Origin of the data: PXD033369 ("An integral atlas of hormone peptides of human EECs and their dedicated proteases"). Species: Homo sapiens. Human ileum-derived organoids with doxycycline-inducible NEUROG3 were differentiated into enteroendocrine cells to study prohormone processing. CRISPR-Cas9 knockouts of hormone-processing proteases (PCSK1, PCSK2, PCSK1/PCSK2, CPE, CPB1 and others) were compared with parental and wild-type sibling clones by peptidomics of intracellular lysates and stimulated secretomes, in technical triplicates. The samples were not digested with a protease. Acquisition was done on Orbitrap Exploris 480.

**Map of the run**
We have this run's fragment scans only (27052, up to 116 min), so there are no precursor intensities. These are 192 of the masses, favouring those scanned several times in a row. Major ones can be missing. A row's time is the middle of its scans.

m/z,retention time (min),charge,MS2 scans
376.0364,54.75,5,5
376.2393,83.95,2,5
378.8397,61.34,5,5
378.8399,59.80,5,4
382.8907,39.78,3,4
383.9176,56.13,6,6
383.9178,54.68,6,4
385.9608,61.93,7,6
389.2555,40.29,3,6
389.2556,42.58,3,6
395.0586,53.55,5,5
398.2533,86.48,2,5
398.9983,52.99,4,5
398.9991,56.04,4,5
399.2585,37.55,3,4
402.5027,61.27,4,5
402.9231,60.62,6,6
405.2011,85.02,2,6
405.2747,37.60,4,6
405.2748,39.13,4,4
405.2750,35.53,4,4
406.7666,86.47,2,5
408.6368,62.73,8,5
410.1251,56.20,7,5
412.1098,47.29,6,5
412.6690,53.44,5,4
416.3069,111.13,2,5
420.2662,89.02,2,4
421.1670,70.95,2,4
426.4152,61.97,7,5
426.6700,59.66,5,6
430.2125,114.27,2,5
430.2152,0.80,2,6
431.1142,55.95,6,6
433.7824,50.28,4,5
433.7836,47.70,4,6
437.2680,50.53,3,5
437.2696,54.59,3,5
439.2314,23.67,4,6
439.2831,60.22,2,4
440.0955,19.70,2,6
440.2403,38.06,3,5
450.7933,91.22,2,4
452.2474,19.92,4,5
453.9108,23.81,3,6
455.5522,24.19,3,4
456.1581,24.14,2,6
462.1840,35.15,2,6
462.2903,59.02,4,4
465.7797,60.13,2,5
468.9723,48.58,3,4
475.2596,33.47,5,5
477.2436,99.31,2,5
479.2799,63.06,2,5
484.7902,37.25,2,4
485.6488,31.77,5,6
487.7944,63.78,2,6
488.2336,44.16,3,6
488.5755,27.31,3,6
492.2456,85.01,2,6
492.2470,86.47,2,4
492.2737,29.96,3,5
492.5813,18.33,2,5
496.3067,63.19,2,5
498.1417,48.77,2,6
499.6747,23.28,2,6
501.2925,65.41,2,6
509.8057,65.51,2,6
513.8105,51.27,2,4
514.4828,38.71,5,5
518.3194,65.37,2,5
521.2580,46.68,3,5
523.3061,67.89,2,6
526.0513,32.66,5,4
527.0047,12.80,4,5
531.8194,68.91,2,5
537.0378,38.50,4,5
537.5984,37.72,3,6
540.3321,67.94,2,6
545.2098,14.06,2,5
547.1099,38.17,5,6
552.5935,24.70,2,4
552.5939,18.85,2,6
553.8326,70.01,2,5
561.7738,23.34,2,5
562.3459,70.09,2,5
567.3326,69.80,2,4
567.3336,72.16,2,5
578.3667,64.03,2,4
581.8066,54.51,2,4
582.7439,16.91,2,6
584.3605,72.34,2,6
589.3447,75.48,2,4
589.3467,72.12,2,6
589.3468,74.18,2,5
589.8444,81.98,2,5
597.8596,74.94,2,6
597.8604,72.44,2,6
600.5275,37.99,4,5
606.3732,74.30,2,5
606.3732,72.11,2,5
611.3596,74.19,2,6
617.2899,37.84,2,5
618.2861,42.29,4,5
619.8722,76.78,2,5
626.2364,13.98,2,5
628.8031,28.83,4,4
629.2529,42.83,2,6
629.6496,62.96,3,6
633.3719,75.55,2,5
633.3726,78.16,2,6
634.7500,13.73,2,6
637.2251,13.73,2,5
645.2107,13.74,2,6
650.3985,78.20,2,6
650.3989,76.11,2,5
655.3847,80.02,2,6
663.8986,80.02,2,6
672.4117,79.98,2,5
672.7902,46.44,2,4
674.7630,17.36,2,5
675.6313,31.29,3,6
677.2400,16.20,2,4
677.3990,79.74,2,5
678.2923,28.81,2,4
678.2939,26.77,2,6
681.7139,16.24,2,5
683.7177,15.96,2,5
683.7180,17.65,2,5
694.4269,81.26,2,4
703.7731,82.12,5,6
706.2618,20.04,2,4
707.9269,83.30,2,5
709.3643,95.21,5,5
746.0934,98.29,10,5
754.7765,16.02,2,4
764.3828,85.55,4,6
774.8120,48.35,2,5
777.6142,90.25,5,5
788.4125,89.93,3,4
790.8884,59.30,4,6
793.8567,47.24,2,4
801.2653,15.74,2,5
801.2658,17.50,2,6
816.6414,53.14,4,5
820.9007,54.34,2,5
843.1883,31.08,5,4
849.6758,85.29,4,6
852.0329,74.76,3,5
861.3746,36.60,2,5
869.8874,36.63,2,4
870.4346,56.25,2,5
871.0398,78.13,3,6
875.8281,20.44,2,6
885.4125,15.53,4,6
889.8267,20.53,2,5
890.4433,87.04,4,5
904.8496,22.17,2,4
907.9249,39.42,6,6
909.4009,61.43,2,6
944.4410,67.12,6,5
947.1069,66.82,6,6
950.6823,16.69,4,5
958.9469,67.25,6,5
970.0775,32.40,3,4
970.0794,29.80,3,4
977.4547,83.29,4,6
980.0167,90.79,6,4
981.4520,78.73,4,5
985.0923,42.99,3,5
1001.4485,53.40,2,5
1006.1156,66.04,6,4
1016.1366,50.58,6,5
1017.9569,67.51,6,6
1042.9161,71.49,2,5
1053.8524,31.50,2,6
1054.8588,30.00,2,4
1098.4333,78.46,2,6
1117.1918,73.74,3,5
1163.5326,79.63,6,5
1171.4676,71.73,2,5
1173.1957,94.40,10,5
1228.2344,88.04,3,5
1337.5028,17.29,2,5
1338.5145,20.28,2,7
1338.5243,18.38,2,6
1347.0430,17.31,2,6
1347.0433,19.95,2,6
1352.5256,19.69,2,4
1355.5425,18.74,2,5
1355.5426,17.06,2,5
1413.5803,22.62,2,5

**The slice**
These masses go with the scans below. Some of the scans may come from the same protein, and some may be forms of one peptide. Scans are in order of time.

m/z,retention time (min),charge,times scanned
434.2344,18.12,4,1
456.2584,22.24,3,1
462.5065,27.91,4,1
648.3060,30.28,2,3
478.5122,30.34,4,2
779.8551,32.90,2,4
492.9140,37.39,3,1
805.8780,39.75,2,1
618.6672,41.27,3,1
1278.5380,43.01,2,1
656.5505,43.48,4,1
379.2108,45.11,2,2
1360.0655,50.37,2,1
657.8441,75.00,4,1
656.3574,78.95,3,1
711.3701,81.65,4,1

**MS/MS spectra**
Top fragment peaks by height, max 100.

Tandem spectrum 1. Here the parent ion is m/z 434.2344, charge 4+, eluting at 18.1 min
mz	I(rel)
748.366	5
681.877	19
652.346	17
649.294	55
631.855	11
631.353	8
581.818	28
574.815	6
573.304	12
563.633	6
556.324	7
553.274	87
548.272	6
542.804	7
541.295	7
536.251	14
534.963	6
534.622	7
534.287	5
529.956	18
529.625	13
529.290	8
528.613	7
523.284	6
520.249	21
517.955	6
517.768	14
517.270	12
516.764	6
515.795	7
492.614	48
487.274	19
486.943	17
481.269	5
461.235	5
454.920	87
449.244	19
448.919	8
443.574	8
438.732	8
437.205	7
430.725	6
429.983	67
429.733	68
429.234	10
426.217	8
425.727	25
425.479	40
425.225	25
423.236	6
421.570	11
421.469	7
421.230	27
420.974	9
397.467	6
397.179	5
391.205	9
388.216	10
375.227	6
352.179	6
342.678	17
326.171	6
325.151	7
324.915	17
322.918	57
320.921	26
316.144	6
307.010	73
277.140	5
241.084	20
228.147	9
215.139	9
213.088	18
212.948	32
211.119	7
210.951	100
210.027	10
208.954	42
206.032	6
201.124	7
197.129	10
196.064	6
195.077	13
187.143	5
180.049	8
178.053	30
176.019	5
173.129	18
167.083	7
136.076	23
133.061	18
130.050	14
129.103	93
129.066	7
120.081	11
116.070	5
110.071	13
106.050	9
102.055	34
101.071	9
Fragment ions: 102.055 -> a1 | 133.061 -> y1 | 241.084 -> b2-H2O | 388.216 -> y9³⁺ | 397.179 -> y6²⁺ | 421.230 -> y10³⁺ | 429.733 -> precursor-H2O⁴⁺ | 429.983 -> precursor-NH3⁴⁺ | 448.919 -> b11³⁺ | 454.920 -> y11³⁺ | 461.235 -> y7²⁺ | 492.614 -> y12³⁺ | 517.768 -> y8²⁺ | 534.622 -> b13³⁺ | 573.304 -> y9-NH3²⁺ | 581.818 -> y9²⁺ | 631.353 -> y10²⁺ | 631.855 -> y10²⁺ 13C | 681.877 -> y11²⁺
Proposed sequence: EELTVKIKC(cam)DKEKN
Assignment confidence: 99%

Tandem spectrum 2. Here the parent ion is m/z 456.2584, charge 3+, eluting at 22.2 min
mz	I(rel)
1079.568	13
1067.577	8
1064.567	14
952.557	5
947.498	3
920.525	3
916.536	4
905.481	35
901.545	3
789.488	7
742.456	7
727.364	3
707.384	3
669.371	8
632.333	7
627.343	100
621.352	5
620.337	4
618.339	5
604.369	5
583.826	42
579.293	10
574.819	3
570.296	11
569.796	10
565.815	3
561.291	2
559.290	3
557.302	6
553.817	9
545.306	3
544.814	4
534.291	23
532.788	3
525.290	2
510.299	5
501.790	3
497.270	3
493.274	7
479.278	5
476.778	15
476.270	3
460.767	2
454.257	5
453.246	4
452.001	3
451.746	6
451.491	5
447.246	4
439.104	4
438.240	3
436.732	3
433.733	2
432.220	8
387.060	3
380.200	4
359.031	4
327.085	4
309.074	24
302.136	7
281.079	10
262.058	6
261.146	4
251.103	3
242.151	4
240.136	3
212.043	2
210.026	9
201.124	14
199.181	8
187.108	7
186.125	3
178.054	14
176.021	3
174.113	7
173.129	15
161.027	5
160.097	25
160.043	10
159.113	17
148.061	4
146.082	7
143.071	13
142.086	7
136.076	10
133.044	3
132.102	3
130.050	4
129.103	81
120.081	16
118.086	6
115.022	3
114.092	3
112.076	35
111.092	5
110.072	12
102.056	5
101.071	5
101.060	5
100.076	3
Fragment ions: 102.056 -> immonium E | 130.050 -> y1-H2O | 136.076 -> immonium Y | 148.061 -> y1 | 173.129 -> a2 | 201.124 -> b2 | 261.146 -> y2 | 302.136 -> SVD internal | 476.270 -> y4 | 476.778 -> y8²⁺ | 525.290 -> y9-H2O²⁺ | 534.291 -> y9²⁺ | 544.814 -> b10-H2O²⁺ | 545.306 -> b10-NH3²⁺ | 553.817 -> b10²⁺ | 574.819 -> y10-H2O²⁺ | 583.826 -> y10²⁺ | 604.369 -> y5 | 618.339 -> y11-H2O²⁺ | 627.343 -> y11²⁺ | 789.488 -> y7 | 952.557 -> y8 | 1067.577 -> y9
Proposed sequence: LSVDYGKKSKLE
Assignment confidence: 99%

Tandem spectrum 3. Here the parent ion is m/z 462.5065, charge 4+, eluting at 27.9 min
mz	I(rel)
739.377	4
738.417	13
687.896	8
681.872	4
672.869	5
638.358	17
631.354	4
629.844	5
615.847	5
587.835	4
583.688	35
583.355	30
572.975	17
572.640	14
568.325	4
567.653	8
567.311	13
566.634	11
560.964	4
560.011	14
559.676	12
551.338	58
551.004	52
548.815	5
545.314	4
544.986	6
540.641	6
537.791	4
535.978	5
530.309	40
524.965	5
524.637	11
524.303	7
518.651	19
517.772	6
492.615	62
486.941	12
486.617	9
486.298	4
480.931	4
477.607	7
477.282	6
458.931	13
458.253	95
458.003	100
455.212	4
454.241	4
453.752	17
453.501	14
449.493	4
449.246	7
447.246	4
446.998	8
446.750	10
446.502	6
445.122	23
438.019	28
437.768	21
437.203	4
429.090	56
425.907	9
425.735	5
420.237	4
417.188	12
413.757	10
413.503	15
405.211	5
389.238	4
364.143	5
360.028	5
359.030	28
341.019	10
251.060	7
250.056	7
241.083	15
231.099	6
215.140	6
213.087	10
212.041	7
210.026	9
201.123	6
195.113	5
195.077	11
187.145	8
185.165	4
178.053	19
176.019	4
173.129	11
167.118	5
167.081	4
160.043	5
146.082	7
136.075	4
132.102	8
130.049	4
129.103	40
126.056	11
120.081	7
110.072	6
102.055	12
Compared with scan 1, this peptide measures about 113.09 Da heavier. Shifted by that mass, divided by the ion's charge: scan 1's y7²⁺ to 517.772 (y8²⁺ here), y9²⁺ to 638.358 (y10²⁺ here), y9³⁺ to 425.907 (y10³⁺ here), y10²⁺ to 687.896 (y11²⁺ here), y10³⁺ to 458.931 (y11³⁺ here).
Fragment ions: 102.055 -> a1 | 132.102 -> y1 | 231.099 -> a2 | 241.083 -> b2-H2O | 425.907 -> y10³⁺ | 455.212 -> b4-H2O | 458.003 -> precursor-H2O⁴⁺ | 458.253 -> precursor-NH3⁴⁺ | 458.931 -> y11³⁺ | 492.615 -> y12³⁺ | 517.772 -> y8²⁺ | 530.309 -> y13³⁺ | 572.640 -> b14³⁺ | 572.975 -> b14³⁺ 13C | 629.844 -> y10-NH3²⁺ | 638.358 -> y10²⁺ | 672.869 -> b11²⁺ | 687.896 -> y11²⁺ | 738.417 -> y12²⁺
Proposed sequence: EELTVKIKC(cam)DKEKNL
Assignment confidence: 60%
Other candidates: anything else (40%)

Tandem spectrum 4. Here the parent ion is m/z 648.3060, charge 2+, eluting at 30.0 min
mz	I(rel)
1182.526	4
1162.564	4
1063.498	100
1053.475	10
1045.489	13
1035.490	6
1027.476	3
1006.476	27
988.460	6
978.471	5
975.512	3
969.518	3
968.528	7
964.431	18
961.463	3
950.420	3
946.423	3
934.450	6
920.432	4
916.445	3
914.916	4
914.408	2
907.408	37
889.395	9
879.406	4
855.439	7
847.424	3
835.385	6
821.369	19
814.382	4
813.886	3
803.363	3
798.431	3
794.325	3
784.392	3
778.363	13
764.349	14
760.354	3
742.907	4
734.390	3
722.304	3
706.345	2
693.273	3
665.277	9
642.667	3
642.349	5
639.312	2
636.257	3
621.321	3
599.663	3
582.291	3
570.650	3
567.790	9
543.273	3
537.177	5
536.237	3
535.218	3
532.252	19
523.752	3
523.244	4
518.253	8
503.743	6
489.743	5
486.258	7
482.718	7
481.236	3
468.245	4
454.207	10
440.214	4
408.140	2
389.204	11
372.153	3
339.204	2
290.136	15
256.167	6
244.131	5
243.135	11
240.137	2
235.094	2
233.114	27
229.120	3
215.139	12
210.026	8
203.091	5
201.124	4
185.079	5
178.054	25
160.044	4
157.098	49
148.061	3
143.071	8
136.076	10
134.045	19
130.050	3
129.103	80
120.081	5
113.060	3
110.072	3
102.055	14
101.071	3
Fragment ions: 102.055 -> immonium E | 129.103 -> VG-CO internal | 134.045 -> y1 | 136.076 -> immonium Y | 157.098 -> VG internal | 201.124 -> EV-CO internal | 215.139 -> a2 | 229.120 -> EV internal | 233.114 -> y2 | 243.135 -> b2 | 244.131 -> KD internal | 256.167 -> VGV internal | 290.136 -> y3 | 389.204 -> y4 | 408.140 -> DYE internal | 454.207 -> b7²⁺ | 468.245 -> b4-H2O | 486.258 -> b4 | 503.743 -> b8²⁺ | 523.244 -> b9-H2O²⁺ | 532.252 -> b9²⁺ | 536.237 -> EKDY internal | 760.354 -> b6-H2O | 778.363 -> b6 | 889.395 -> b7-H2O | 907.408 -> b7 | 988.460 -> b8-H2O | 1006.476 -> b8 | 1045.489 -> b9-H2O | 1053.475 -> y9 | 1063.498 -> b9 | 1162.564 -> b10 | 1182.526 -> y10
Proposed sequence: LEKDYEEVGVD
Assignment confidence: 99%

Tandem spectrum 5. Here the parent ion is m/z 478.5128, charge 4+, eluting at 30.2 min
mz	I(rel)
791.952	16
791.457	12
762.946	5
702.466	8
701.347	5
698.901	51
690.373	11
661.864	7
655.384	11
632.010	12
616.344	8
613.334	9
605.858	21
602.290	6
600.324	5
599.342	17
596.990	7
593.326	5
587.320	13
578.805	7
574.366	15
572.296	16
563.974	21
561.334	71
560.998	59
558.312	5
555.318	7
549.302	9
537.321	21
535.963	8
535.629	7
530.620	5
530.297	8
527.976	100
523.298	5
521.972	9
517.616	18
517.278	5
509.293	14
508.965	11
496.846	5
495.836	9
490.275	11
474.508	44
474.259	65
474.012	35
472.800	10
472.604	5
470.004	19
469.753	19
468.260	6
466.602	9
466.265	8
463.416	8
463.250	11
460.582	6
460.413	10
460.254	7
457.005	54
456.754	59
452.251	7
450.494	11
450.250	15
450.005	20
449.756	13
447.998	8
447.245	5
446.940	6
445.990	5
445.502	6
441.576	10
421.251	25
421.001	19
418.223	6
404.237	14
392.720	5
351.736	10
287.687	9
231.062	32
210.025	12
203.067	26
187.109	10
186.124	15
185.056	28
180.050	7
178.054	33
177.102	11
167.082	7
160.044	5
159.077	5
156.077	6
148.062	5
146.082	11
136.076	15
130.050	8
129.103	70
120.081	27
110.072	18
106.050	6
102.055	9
Fragment ions: 102.055 -> immonium E | 110.072 -> immonium H | 203.067 -> a2 | 231.062 -> b2 | 287.687 -> y5²⁺ | 351.736 -> y6²⁺ | 404.237 -> y10³⁺ | 421.001 -> y15⁴⁺ | 421.251 -> y15⁴⁺ 13C | 449.756 -> y16⁴⁺ | 450.005 -> y16⁴⁺ 13C | 466.265 -> y12³⁺ | 466.602 -> y12³⁺ 13C | 472.800 -> y8²⁺ | 474.012 -> precursor-H2O⁴⁺ | 474.259 -> precursor-NH3⁴⁺ | 474.508 -> precursor-NH3⁴⁺ 13C | 508.965 -> y13³⁺ | 527.976 -> y14³⁺ | 537.321 -> y9²⁺ | 560.998 -> y15³⁺ | 561.334 -> y15³⁺ 13C | 574.366 -> y5 | 599.342 -> y16³⁺ | 605.858 -> y10²⁺ | 655.384 -> y11²⁺ | 698.901 -> y12²⁺ | 701.347 -> b7 | 702.466 -> y6 | 762.946 -> y13²⁺ | 791.457 -> y14²⁺ | 791.952 -> y14²⁺ 13C
Proposed sequence: DDVGKSVHELEKSKRAL
Assignment confidence: 99%

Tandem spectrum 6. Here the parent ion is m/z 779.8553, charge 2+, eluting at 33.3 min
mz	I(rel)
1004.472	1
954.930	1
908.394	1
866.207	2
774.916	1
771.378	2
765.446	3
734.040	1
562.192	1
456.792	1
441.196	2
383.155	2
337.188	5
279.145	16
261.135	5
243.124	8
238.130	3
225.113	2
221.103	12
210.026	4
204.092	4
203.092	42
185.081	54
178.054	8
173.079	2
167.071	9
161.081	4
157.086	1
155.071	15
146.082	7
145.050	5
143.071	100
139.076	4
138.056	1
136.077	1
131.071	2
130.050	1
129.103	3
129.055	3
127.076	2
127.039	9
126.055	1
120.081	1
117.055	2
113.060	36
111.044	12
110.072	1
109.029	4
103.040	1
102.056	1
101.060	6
Fragment ions: no ion series assigned
Proposed sequence: none found

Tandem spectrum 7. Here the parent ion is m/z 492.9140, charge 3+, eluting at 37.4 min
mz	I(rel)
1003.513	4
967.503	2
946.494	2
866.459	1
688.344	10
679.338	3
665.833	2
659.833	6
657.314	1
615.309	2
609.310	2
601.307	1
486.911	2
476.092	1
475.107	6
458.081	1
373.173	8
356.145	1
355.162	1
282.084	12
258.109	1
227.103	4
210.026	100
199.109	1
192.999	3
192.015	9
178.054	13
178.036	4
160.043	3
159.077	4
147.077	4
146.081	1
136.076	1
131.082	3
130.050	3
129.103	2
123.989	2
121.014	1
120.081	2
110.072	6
Fragment ions: 110.072 -> immonium H | 120.081 -> immonium F | 130.050 -> y1-NH3 | 131.082 -> a2 | 136.076 -> immonium Y | 147.077 -> y1 | 159.077 -> b2 | 258.109 -> y2-H2O | 355.162 -> y3-H2O | 356.145 -> y3-NH3 | 373.173 -> y3 | 486.911 -> precursor-H2O³⁺ | 601.307 -> b10²⁺ | 609.310 -> y9²⁺ | 657.314 -> b11-NH3²⁺ | 659.833 -> y10²⁺ | 665.833 -> b11²⁺ | 679.338 -> y11-H2O²⁺ | 688.344 -> y11²⁺ | 967.503 -> b8
Proposed sequence: TGTYRQLFHPEQ
Assignment confidence: 99%

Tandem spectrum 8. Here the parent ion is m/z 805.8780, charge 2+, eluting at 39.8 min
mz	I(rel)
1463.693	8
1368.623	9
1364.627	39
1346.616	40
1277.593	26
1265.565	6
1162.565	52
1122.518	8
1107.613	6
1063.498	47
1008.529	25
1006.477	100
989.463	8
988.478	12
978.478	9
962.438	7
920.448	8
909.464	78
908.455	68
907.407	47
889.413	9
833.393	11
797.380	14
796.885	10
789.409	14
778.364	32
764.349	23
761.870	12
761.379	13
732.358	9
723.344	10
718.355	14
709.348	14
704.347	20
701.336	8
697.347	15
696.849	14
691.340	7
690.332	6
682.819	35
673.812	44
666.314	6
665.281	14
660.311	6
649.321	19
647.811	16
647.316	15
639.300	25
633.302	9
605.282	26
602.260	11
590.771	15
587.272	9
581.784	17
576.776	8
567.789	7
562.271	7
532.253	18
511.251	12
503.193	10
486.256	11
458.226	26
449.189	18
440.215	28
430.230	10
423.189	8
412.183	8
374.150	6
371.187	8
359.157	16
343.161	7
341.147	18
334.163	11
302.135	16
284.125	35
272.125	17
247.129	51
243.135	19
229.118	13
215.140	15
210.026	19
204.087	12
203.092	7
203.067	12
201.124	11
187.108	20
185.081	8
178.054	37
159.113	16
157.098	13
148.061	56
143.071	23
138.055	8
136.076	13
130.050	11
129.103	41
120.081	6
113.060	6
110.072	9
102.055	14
Against scan 4, this peptide measures about 315.14 Da heavier. Shared peaks include scan 4's b2, b4, b6, b7, b8, b9, b9²⁺ and b10. Moved by the same mass: scan 4's y1 to 449.189 (y4 here), y3 to 605.282 (y6 here), y4 to 704.347 (y7 here), y9 to 1368.623 (y12 here).
Fragment ions: 102.055 -> immonium E | 129.103 -> VG-CO internal | 130.050 -> y1-H2O | 136.076 -> immonium Y | 148.061 -> y1 | 157.098 -> VG internal | 159.113 -> SV-CO internal | 187.108 -> SV internal | 203.067 -> DS internal | 215.140 -> a2 | 229.118 -> y2-H2O | 243.135 -> b2 | 247.129 -> y2 | 272.125 -> GVD internal | 284.125 -> VDS-H2O internal | 302.135 -> VDS internal | 334.163 -> y3 | 359.157 -> GVDS internal | 449.189 -> y4 | 486.256 -> b4 | 532.253 -> b9²⁺ | 581.784 -> b10²⁺ | 587.272 -> y6-H2O | 605.282 -> y6 | 639.300 -> b11²⁺ | 649.321 -> b5 | 673.812 -> b12-H2O²⁺ | 682.819 -> b12²⁺ | 704.347 -> y7 | 723.344 -> b13-H2O²⁺ | 732.358 -> b13²⁺ | 778.364 -> b6 | 833.393 -> y8 | 907.407 -> b7 | 962.438 -> y9 | 978.478 -> a8 | 1006.477 -> b8 | 1063.498 -> b9 | 1162.565 -> b10 | 1277.593 -> b11 | 1346.616 -> b12-H2O | 1364.627 -> b12 | 1368.623 -> y12 | 1463.693 -> b13
Proposed sequence: LEKDYEEVGVDSVE
Assignment confidence: 99%
Looks chimeric with: DLNC(cam)VVPGQAHAQVT (2+), giving 343.161 -> b3 | 503.193 -> b4 | 602.260 -> b5 | 701.336 -> b6 | 908.455 -> y9

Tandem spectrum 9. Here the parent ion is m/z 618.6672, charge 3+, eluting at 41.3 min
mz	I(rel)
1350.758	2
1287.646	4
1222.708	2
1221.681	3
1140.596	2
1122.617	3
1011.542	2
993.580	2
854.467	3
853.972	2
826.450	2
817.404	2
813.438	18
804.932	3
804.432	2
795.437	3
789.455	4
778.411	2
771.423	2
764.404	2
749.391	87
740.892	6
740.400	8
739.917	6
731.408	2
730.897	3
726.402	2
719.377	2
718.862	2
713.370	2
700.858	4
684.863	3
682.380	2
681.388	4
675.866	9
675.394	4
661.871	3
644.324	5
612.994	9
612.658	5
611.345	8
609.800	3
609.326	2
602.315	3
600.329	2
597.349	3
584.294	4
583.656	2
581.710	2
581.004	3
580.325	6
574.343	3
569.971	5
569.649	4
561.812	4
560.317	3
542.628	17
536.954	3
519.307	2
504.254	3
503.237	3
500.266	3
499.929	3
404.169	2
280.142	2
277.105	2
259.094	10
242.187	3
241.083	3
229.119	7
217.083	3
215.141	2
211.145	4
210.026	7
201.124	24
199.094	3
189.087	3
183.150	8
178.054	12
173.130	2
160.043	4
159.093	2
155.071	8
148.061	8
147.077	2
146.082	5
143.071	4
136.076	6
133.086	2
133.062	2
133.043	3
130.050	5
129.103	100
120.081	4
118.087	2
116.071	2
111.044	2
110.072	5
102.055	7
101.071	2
Fragment ions: 101.071 -> immonium Q | 102.055 -> immonium E | 130.050 -> y1-H2O | 148.061 -> y1 | 159.093 -> immonium W | 201.124 -> a2 | 229.119 -> b2 | 259.094 -> y2-H2O | 277.105 -> y2 | 499.929 -> y12³⁺ | 500.266 -> y12³⁺ 13C | 519.307 -> b8²⁺ | 542.628 -> y13³⁺ | 580.325 -> y14³⁺ | 611.345 -> b10²⁺ | 612.658 -> precursor-H2O³⁺ | 612.994 -> precursor-NH3³⁺ | 644.324 -> y10²⁺ | 675.394 -> b11²⁺ | 681.388 -> PIWQR internal | 700.858 -> y11²⁺ | 730.897 -> b12-H2O²⁺ | 731.408 -> b12-NH3²⁺ | 739.917 -> b12²⁺ | 740.400 -> y12-H2O²⁺ | 740.892 -> y12-NH3²⁺ | 749.391 -> y12²⁺ | 789.455 -> b13²⁺ | 804.432 -> y13-H2O²⁺ | 804.932 -> y13-NH3²⁺ | 813.438 -> y13²⁺ | 817.404 -> y7 | 853.972 -> b14²⁺ | 854.467 -> b14²⁺ 13C | 1221.681 -> b10 | 1287.646 -> y10
Proposed sequence: DIKPIWQRPSKEVEE
Assignment confidence: 99%

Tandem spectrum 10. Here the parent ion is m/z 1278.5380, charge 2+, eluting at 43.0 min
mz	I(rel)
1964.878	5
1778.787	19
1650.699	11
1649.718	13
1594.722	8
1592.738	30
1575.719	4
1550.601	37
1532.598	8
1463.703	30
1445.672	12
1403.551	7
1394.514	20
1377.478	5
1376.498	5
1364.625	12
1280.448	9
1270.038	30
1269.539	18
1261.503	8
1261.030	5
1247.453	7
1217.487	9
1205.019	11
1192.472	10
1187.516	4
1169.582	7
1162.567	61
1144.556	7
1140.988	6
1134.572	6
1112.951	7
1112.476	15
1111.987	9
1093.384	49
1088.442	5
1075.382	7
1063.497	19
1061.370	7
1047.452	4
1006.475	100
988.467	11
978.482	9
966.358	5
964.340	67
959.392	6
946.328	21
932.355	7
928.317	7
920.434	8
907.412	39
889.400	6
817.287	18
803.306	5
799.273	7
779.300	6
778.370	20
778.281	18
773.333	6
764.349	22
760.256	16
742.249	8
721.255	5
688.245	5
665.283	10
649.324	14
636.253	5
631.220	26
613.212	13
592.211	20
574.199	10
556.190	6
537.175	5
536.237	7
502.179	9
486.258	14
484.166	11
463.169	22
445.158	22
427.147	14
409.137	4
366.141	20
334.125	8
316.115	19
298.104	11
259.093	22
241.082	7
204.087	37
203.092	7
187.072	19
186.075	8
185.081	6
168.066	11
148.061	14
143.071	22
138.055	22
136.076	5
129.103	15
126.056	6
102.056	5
Compared with scan 8, this peptide measures about 945.32 Da heavier. The peaks in common include scan 8's b6, b7, b8, b9, b10, b12, b13 and y1. Shifted by that mass, divided by the ion's charge: scan 8's b13²⁺ to 1205.019 (b22²⁺ here), y4 to 1394.514 (y13 here), y6 to 1550.601 (y15 here).
Fragment ions: 102.056 -> immonium E | 136.076 -> immonium Y | 148.061 -> y1 | 187.072 -> EG internal | 259.093 -> y2-H2O | 316.115 -> y3-H2O | 334.125 -> y3 | 445.158 -> y4-H2O | 463.169 -> y4 | 486.258 -> b4 | 536.237 -> EKDY internal | 574.199 -> y5-H2O | 592.211 -> y5 | 649.324 -> b5 | 721.255 -> y6 | 778.281 -> y7 | 778.370 -> b6 | 889.400 -> b7-H2O | 907.412 -> b7 | 946.328 -> y9-H2O | 964.340 -> y9 | 978.482 -> a8 | 988.467 -> b8-H2O | 1006.475 -> b8 | 1047.452 -> b19²⁺ | 1063.497 -> b9 | 1075.382 -> y10-H2O | 1093.384 -> y10 | 1111.987 -> b20²⁺ | 1134.572 -> a10 | 1144.556 -> b10-H2O | 1162.567 -> b10 | 1205.019 -> b22²⁺ | 1269.539 -> precursor-H2O²⁺ | 1270.038 -> precursor-NH3²⁺ | 1364.625 -> b12 | 1376.498 -> y13-H2O | 1394.514 -> y13 | 1445.672 -> b13-H2O | 1463.703 -> b13 | 1532.598 -> y15-H2O | 1550.601 -> y15 | 1575.719 -> b14-NH3 | 1592.738 -> b14 | 1964.878 -> b18
Proposed sequence: LEKDYEEVGVDSVEGEGEEEGEE
Assignment confidence: 99%

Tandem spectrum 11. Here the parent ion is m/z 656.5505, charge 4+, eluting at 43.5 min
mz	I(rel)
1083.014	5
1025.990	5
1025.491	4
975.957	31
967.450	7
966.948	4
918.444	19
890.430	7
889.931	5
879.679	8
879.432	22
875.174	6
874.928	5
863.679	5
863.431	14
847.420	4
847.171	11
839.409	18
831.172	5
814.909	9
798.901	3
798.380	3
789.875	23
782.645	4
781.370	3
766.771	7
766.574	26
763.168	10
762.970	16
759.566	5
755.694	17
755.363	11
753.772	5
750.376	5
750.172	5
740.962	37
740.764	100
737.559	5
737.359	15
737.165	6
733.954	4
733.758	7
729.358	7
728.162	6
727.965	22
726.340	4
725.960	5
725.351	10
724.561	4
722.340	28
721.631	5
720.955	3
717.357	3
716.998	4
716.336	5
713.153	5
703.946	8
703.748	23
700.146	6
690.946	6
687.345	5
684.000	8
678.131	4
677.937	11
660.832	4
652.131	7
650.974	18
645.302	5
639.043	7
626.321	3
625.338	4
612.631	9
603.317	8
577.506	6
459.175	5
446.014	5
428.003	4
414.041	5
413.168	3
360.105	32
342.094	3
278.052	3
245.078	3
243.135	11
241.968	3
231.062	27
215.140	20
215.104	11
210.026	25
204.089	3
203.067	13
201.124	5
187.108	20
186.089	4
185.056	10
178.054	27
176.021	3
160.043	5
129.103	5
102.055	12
Fragment ions: 102.055 -> immonium E | 203.067 -> a2 | 231.062 -> b2 | 342.094 -> b3-H2O | 360.105 -> b3 | 459.175 -> b4 | 603.317 -> y11²⁺ | 612.631 -> y17³⁺ | 650.974 -> y18³⁺ | 660.832 -> y12²⁺ | 684.000 -> y19³⁺ | 722.340 -> y20³⁺ | 725.351 -> y13²⁺ | 755.363 -> y21³⁺ | 755.694 -> y21³⁺ 13C | 789.875 -> y14²⁺ | 798.380 -> y22³⁺ | 839.409 -> y15²⁺ | 889.931 -> y16²⁺ | 890.430 -> y16²⁺ 13C | 918.444 -> y17²⁺ | 966.948 -> y18-H2O²⁺ | 967.450 -> y18-NH3²⁺ | 975.957 -> y18²⁺ | 1025.491 -> y19²⁺ | 1025.990 -> y19²⁺ 13C | 1083.014 -> y20²⁺
Proposed sequence: DDEVDVDGTVEEDLGKSREGSRTD
Assignment confidence: 99%

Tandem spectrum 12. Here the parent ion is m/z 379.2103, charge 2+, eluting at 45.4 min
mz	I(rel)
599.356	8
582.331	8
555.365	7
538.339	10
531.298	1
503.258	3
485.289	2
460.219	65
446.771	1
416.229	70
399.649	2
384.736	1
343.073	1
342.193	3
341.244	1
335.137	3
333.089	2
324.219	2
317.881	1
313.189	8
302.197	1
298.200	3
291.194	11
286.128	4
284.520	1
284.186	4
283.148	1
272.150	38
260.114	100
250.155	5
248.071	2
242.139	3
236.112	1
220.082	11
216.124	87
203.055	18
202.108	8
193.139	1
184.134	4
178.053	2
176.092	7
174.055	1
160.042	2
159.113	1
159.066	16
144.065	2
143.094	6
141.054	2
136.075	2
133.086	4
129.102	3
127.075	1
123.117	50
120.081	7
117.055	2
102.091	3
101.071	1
Fragment ions: no ion series assigned
Proposed sequence: unknown

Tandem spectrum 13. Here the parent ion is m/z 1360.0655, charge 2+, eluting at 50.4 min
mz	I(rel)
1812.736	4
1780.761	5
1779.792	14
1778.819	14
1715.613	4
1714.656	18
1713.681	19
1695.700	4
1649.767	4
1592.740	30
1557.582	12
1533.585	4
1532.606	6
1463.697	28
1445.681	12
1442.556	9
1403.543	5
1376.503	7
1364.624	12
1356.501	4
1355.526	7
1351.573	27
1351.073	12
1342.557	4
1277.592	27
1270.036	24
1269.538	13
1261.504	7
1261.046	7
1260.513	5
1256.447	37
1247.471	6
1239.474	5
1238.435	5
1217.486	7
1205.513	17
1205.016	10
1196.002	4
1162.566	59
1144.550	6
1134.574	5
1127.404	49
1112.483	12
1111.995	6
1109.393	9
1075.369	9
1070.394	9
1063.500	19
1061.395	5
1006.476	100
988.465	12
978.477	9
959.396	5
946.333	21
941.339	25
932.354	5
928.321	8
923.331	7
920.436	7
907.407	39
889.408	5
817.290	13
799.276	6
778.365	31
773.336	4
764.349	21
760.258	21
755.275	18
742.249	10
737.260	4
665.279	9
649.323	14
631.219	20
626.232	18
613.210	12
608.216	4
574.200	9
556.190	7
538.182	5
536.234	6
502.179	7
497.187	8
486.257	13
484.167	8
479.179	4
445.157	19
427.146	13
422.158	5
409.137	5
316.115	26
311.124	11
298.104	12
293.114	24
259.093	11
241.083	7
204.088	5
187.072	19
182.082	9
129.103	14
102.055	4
Against scan 10, the neutral mass is about 163.05 Da heavier. Recurring here: that scan's b8, b9, b10, b12, b13, b14, b20²⁺ and b22²⁺. Shifted by that mass: scan 10's y1 to 311.124 (y2 here), y3 to 497.187 (y4 here), y4 to 626.232 (y5 here), y5 to 755.275 (y6 here), y7 to 941.339 (y8 here).
Fragment ions: 102.055 -> immonium E | 182.082 -> y1 | 187.072 -> EG internal | 241.083 -> EE-H2O internal | 259.093 -> EE internal | 293.114 -> y2-H2O | 298.104 -> EGE-H2O internal | 311.124 -> y2 | 316.115 -> EGE internal | 422.158 -> y3-H2O | 445.157 -> EGEE internal | 479.179 -> y4-H2O | 486.257 -> b4 | 497.187 -> y4 | 536.234 -> EKDY internal | 608.216 -> y5-H2O | 626.232 -> y5 | 649.323 -> b5 | 737.260 -> y6-H2O | 755.275 -> y6 | 778.365 -> b6 | 889.408 -> b7-H2O | 907.407 -> b7 | 923.331 -> y8-H2O | 941.339 -> y8 | 978.477 -> a8 | 988.465 -> b8-H2O | 1006.476 -> b8 | 1063.500 -> b9 | 1070.394 -> y9 | 1109.393 -> y10-H2O | 1111.995 -> b20²⁺ | 1127.404 -> y10 | 1134.574 -> a10 | 1144.550 -> b10-H2O | 1162.566 -> b10 | 1196.002 -> b22-H2O²⁺ | 1205.016 -> b22²⁺ | 1205.513 -> b22²⁺ 13C | 1238.435 -> y11-H2O | 1256.447 -> y11 | 1269.538 -> b23²⁺ | 1270.036 -> b23²⁺ 13C | 1277.592 -> b11 | 1351.073 -> precursor-H2O²⁺ | 1351.573 -> precursor-NH3²⁺ | 1355.526 -> y12 | 1364.624 -> b12 | 1442.556 -> y13 | 1445.681 -> b13-H2O | 1463.697 -> b13 | 1557.582 -> y14 | 1592.740 -> b14 | 1649.767 -> b15 | 1713.681 -> y16 | 1778.819 -> b16 | 1812.736 -> y17
Proposed sequence: LEKDYEEVGVDSVEGEGEEEGEEY
Assignment confidence: 90%

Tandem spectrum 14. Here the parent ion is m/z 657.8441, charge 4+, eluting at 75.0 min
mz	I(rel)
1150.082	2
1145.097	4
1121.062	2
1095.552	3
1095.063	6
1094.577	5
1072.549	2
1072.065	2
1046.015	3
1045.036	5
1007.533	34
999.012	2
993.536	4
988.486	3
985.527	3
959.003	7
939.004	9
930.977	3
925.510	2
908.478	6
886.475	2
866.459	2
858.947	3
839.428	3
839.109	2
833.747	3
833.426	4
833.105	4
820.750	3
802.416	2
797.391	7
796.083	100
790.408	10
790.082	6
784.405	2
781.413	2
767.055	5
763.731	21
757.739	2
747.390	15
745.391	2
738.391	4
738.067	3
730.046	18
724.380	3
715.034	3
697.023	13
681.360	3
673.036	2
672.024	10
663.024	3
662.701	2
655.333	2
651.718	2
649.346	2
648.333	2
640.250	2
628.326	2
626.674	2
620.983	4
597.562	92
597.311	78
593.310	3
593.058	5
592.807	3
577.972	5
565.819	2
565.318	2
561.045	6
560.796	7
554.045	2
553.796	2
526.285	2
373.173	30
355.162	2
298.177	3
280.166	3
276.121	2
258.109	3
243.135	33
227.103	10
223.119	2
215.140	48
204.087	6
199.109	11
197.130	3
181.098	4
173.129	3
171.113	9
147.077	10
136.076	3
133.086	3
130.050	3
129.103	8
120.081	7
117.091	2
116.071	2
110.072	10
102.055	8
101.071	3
Fragment ions: 101.071 -> immonium Q | 102.055 -> immonium E | 110.072 -> immonium H | 120.081 -> immonium F | 130.050 -> y1-NH3 | 136.076 -> immonium Y | 147.077 -> y1 | 171.113 -> PT-CO internal | 181.098 -> PT-H2O internal | 199.109 -> PT internal | 215.140 -> a2 | 227.103 -> EP internal | 243.135 -> b2 | 258.109 -> y2-H2O | 276.121 -> y2 | 280.166 -> PTV-H2O internal | 298.177 -> PTV internal | 355.162 -> y3-H2O | 373.173 -> y3 | 577.972 -> y14³⁺ | 597.311 -> y20⁴⁺ | 597.562 -> y20⁴⁺ 13C | 620.983 -> y15³⁺ | 655.333 -> PTVIDE internal | 697.023 -> y17³⁺ | 730.046 -> y18³⁺ | 763.731 -> y19³⁺ | 796.083 -> y20³⁺ | 839.109 -> y21³⁺ | 866.459 -> y14²⁺ | 930.977 -> y15²⁺ | 988.486 -> y16²⁺ | 1045.036 -> y17²⁺ | 1094.577 -> y18²⁺ | 1145.097 -> y19²⁺
Proposed sequence: LEPTVIDEVRTGTYRQLFHPEQ
Assignment confidence: 90%

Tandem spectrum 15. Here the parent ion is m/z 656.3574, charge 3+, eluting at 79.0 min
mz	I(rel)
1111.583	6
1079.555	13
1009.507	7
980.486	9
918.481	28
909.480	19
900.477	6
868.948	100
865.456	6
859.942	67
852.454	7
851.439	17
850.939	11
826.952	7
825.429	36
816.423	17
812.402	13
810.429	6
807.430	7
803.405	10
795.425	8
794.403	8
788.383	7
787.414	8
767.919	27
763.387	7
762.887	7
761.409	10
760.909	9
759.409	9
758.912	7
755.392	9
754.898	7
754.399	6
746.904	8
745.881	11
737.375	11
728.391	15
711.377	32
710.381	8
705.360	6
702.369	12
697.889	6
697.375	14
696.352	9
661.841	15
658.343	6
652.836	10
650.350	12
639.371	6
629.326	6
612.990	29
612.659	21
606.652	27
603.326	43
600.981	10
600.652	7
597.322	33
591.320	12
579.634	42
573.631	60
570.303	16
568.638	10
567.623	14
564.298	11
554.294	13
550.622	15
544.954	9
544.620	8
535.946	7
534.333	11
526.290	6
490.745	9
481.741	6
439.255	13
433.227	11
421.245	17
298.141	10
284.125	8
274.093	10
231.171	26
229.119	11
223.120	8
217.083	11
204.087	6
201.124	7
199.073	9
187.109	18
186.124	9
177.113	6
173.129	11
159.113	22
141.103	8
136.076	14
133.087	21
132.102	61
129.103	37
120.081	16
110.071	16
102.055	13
Fragment ions: 102.055 -> a1 | 110.071 -> immonium H | 132.102 -> y1 | 159.113 -> SV-CO internal | 186.124 -> GK internal | 187.109 -> SV internal | 199.073 -> b2-H2O | 201.124 -> LD-CO internal | 217.083 -> b2 | 229.119 -> LD internal | 231.171 -> y2 | 298.141 -> b3-H2O | 433.227 -> y4 | 481.741 -> b10-H2O²⁺ | 490.745 -> b10²⁺ | 629.326 -> b7 | 650.350 -> precursor-H2O³⁺ | 652.836 -> b13-H2O²⁺ | 661.841 -> b13²⁺ | 702.369 -> b14-H2O²⁺ | 710.381 -> b8-H2O | 711.377 -> b14²⁺ | 728.391 -> b8 | 758.912 -> b15-H2O²⁺ | 759.409 -> b15-NH3²⁺ | 767.919 -> b15²⁺ | 816.423 -> b16-H2O²⁺ | 825.429 -> b16²⁺ | 859.942 -> b17-H2O²⁺ | 865.456 -> b9 | 868.948 -> b17²⁺ | 909.480 -> b18-H2O²⁺ | 918.481 -> b18²⁺ | 980.486 -> b10 | 1079.555 -> b11
Proposed sequence: ESVGKGAVHDVKDVLDSVL
Assignment confidence: 99%

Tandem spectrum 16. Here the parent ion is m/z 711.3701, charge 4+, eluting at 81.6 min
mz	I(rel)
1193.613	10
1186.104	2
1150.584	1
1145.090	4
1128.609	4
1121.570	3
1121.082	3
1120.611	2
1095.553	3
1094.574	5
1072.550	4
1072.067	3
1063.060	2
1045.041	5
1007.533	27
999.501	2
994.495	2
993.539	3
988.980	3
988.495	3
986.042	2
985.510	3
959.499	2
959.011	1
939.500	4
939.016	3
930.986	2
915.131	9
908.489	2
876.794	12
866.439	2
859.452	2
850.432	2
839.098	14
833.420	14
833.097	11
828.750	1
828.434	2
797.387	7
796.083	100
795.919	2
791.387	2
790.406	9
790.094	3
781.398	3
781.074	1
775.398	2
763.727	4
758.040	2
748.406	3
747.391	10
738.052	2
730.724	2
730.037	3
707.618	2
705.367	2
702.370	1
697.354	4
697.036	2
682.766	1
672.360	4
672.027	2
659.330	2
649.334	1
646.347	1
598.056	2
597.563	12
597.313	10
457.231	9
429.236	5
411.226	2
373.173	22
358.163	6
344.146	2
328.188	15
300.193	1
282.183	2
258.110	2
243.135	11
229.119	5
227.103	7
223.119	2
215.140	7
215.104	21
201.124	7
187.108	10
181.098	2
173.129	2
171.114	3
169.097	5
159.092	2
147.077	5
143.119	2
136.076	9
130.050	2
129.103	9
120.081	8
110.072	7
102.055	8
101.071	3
Against scan 14, this peptide measures about 214.10 Da heavier. The peaks in common include that scan's y16²⁺, y17²⁺, y18²⁺, y18³⁺, y19²⁺, y19³⁺, y20³⁺ and y21³⁺. Moved by the same mass: that scan's b2 to 457.231 (b4 here).
Fragment ions: 101.071 -> immonium Q | 102.055 -> immonium E | 110.072 -> immonium H | 120.081 -> immonium F | 130.050 -> y1-NH3 | 136.076 -> immonium Y | 147.077 -> y1 | 173.129 -> TV-CO internal | 187.108 -> a2 | 201.124 -> TV internal | 215.104 -> b2 | 215.140 -> LE-CO internal | 227.103 -> EP internal | 229.119 -> DL internal | 243.135 -> LE internal | 258.110 -> y2-H2O | 300.193 -> a3 | 328.188 -> b3 | 344.146 -> DEV internal | 358.163 -> DLE internal | 373.173 -> y3 | 429.236 -> a4 | 457.231 -> b4 | 659.330 -> y16³⁺ | 730.037 -> y18³⁺ | 763.727 -> y19³⁺ | 796.083 -> y20³⁺ | 839.098 -> y21³⁺ | 866.439 -> y14²⁺ | 876.794 -> y22³⁺ | 915.131 -> y23³⁺ | 930.986 -> y15²⁺ | 988.495 -> y16²⁺ | 1045.041 -> y17²⁺ | 1094.574 -> y18²⁺ | 1145.090 -> y19²⁺ | 1193.613 -> y20²⁺
Proposed sequence: VDLEPTVIDEVRTGTYRQLFHPEQ
Assignment confidence: 99%

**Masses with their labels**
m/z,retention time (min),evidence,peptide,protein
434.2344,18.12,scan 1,EELTVKIKC(cam)DKEKN,HSP90B1
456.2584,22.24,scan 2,LSVDYGKKSKLE,TUBA1A (or a close relative)
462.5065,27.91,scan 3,EELTVKIKC(cam)DKEKNL (uncertain),"HSP90B1, if the peptide is right"
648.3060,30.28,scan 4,LEKDYEEVGVD,TUBA1A (or a close relative)
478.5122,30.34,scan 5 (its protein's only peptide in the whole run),DDVGKSVHELEKSKRAL,MYH9 (rests on one peptide)
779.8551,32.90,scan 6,unknown,-
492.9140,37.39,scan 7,TGTYRQLFHPEQ,TUBA1A (or a close relative)
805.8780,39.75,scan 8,LEKDYEEVGVDSVE,TUBA1A (or a close relative)
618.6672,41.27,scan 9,DIKPIWQRPSKEVEE,HSP90B1
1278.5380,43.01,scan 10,LEKDYEEVGVDSVEGEGEEEGEE,TUBA1A (or a close relative)
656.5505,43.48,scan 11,DDEVDVDGTVEEDLGKSREGSRTD,HSP90B1
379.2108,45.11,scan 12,unknown,-
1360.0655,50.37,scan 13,LEKDYEEVGVDSVEGEGEEEGEEY,TUBA1A (or a close relative)
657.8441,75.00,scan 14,LEPTVIDEVRTGTYRQLFHPEQ,TUBA1A (or a close relative)
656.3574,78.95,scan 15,ESVGKGAVHDVKDVLDSVL,"DCD, a contaminant"
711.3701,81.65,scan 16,VDLEPTVIDEVRTGTYRQLFHPEQ,TUBA1A (or a close relative)

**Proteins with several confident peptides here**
- Scans 1, 9 and 11: 3 peptides of Endoplasmin (HSP90B1, P14625). These scans cover residues 22-45, 130-143 and 338-352 of its 803 residues. Scan 3 may belong here too.
- Scans 2, 4, 7, 8, 10, 13, 14 and 16: 8 peptides of Tubulin alpha-1A chain (TUBA1A, Q71U36). These scans cover residues 68-91, 157-168 and 428-451 of its 451 residues. Each could also come from a close relative.